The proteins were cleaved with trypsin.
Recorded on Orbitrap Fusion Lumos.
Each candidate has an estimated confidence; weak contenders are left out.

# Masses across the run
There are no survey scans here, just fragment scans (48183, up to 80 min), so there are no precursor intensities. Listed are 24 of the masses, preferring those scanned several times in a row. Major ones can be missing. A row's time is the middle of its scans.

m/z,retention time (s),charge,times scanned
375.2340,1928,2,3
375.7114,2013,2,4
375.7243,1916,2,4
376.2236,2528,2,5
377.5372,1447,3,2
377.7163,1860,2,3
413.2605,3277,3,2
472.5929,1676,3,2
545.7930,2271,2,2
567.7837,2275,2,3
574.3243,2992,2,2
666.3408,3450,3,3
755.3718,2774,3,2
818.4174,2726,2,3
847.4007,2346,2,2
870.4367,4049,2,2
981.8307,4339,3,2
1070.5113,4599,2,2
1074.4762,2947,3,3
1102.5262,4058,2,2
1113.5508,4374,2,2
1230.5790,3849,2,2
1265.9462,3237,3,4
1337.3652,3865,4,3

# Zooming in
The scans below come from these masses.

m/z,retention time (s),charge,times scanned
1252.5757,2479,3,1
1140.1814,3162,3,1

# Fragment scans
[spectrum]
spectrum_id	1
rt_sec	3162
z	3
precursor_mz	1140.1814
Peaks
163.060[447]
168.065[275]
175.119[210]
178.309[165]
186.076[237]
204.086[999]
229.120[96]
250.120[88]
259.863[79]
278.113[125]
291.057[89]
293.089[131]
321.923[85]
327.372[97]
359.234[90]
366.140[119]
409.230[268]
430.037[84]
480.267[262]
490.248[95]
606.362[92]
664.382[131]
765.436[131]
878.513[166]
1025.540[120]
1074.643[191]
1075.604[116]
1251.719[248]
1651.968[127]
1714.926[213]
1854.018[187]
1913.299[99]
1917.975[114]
Candidates: no reliable match

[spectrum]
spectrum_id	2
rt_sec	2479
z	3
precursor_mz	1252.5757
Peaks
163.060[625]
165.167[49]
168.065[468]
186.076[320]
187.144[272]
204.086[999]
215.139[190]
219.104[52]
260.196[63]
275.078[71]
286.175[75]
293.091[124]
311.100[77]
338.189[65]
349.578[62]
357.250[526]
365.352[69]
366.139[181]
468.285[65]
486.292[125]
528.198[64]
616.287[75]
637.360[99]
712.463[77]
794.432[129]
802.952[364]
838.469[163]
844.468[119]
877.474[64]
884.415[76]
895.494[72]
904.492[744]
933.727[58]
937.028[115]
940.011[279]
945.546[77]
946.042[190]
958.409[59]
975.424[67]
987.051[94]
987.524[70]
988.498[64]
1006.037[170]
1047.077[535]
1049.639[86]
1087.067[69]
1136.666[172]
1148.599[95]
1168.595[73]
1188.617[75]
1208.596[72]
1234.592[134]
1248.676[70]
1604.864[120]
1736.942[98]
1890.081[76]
Candidates:
* TIAPGSN(HexNAc2Hex9)VSHTIILEPLK via the M+1 peak (confidence 90%)
Peak labels: HexNAc = 204.086, Y1++ = 1047.077, y3 = 357.250, HexNAc-2H2O = 168.065, y15++ = 802.952, HexNAc-H2O = 186.076, a2 = 187.144, b2 = 215.139, Y0++ 13C = 946.042, HexHexNAc = 366.139, y16++ = 838.469, y4 = 486.292, y6 = 712.463, Y0++ = 945.546, Y0 = 1890.081, b3 = 286.175, y4-H2O = 468.285, y2 = 260.196

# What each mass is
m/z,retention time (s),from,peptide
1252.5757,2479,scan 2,TIAPGSN(HexNAc2Hex9)VSHTIILEPLK via the M+1 peak
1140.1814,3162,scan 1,not assigned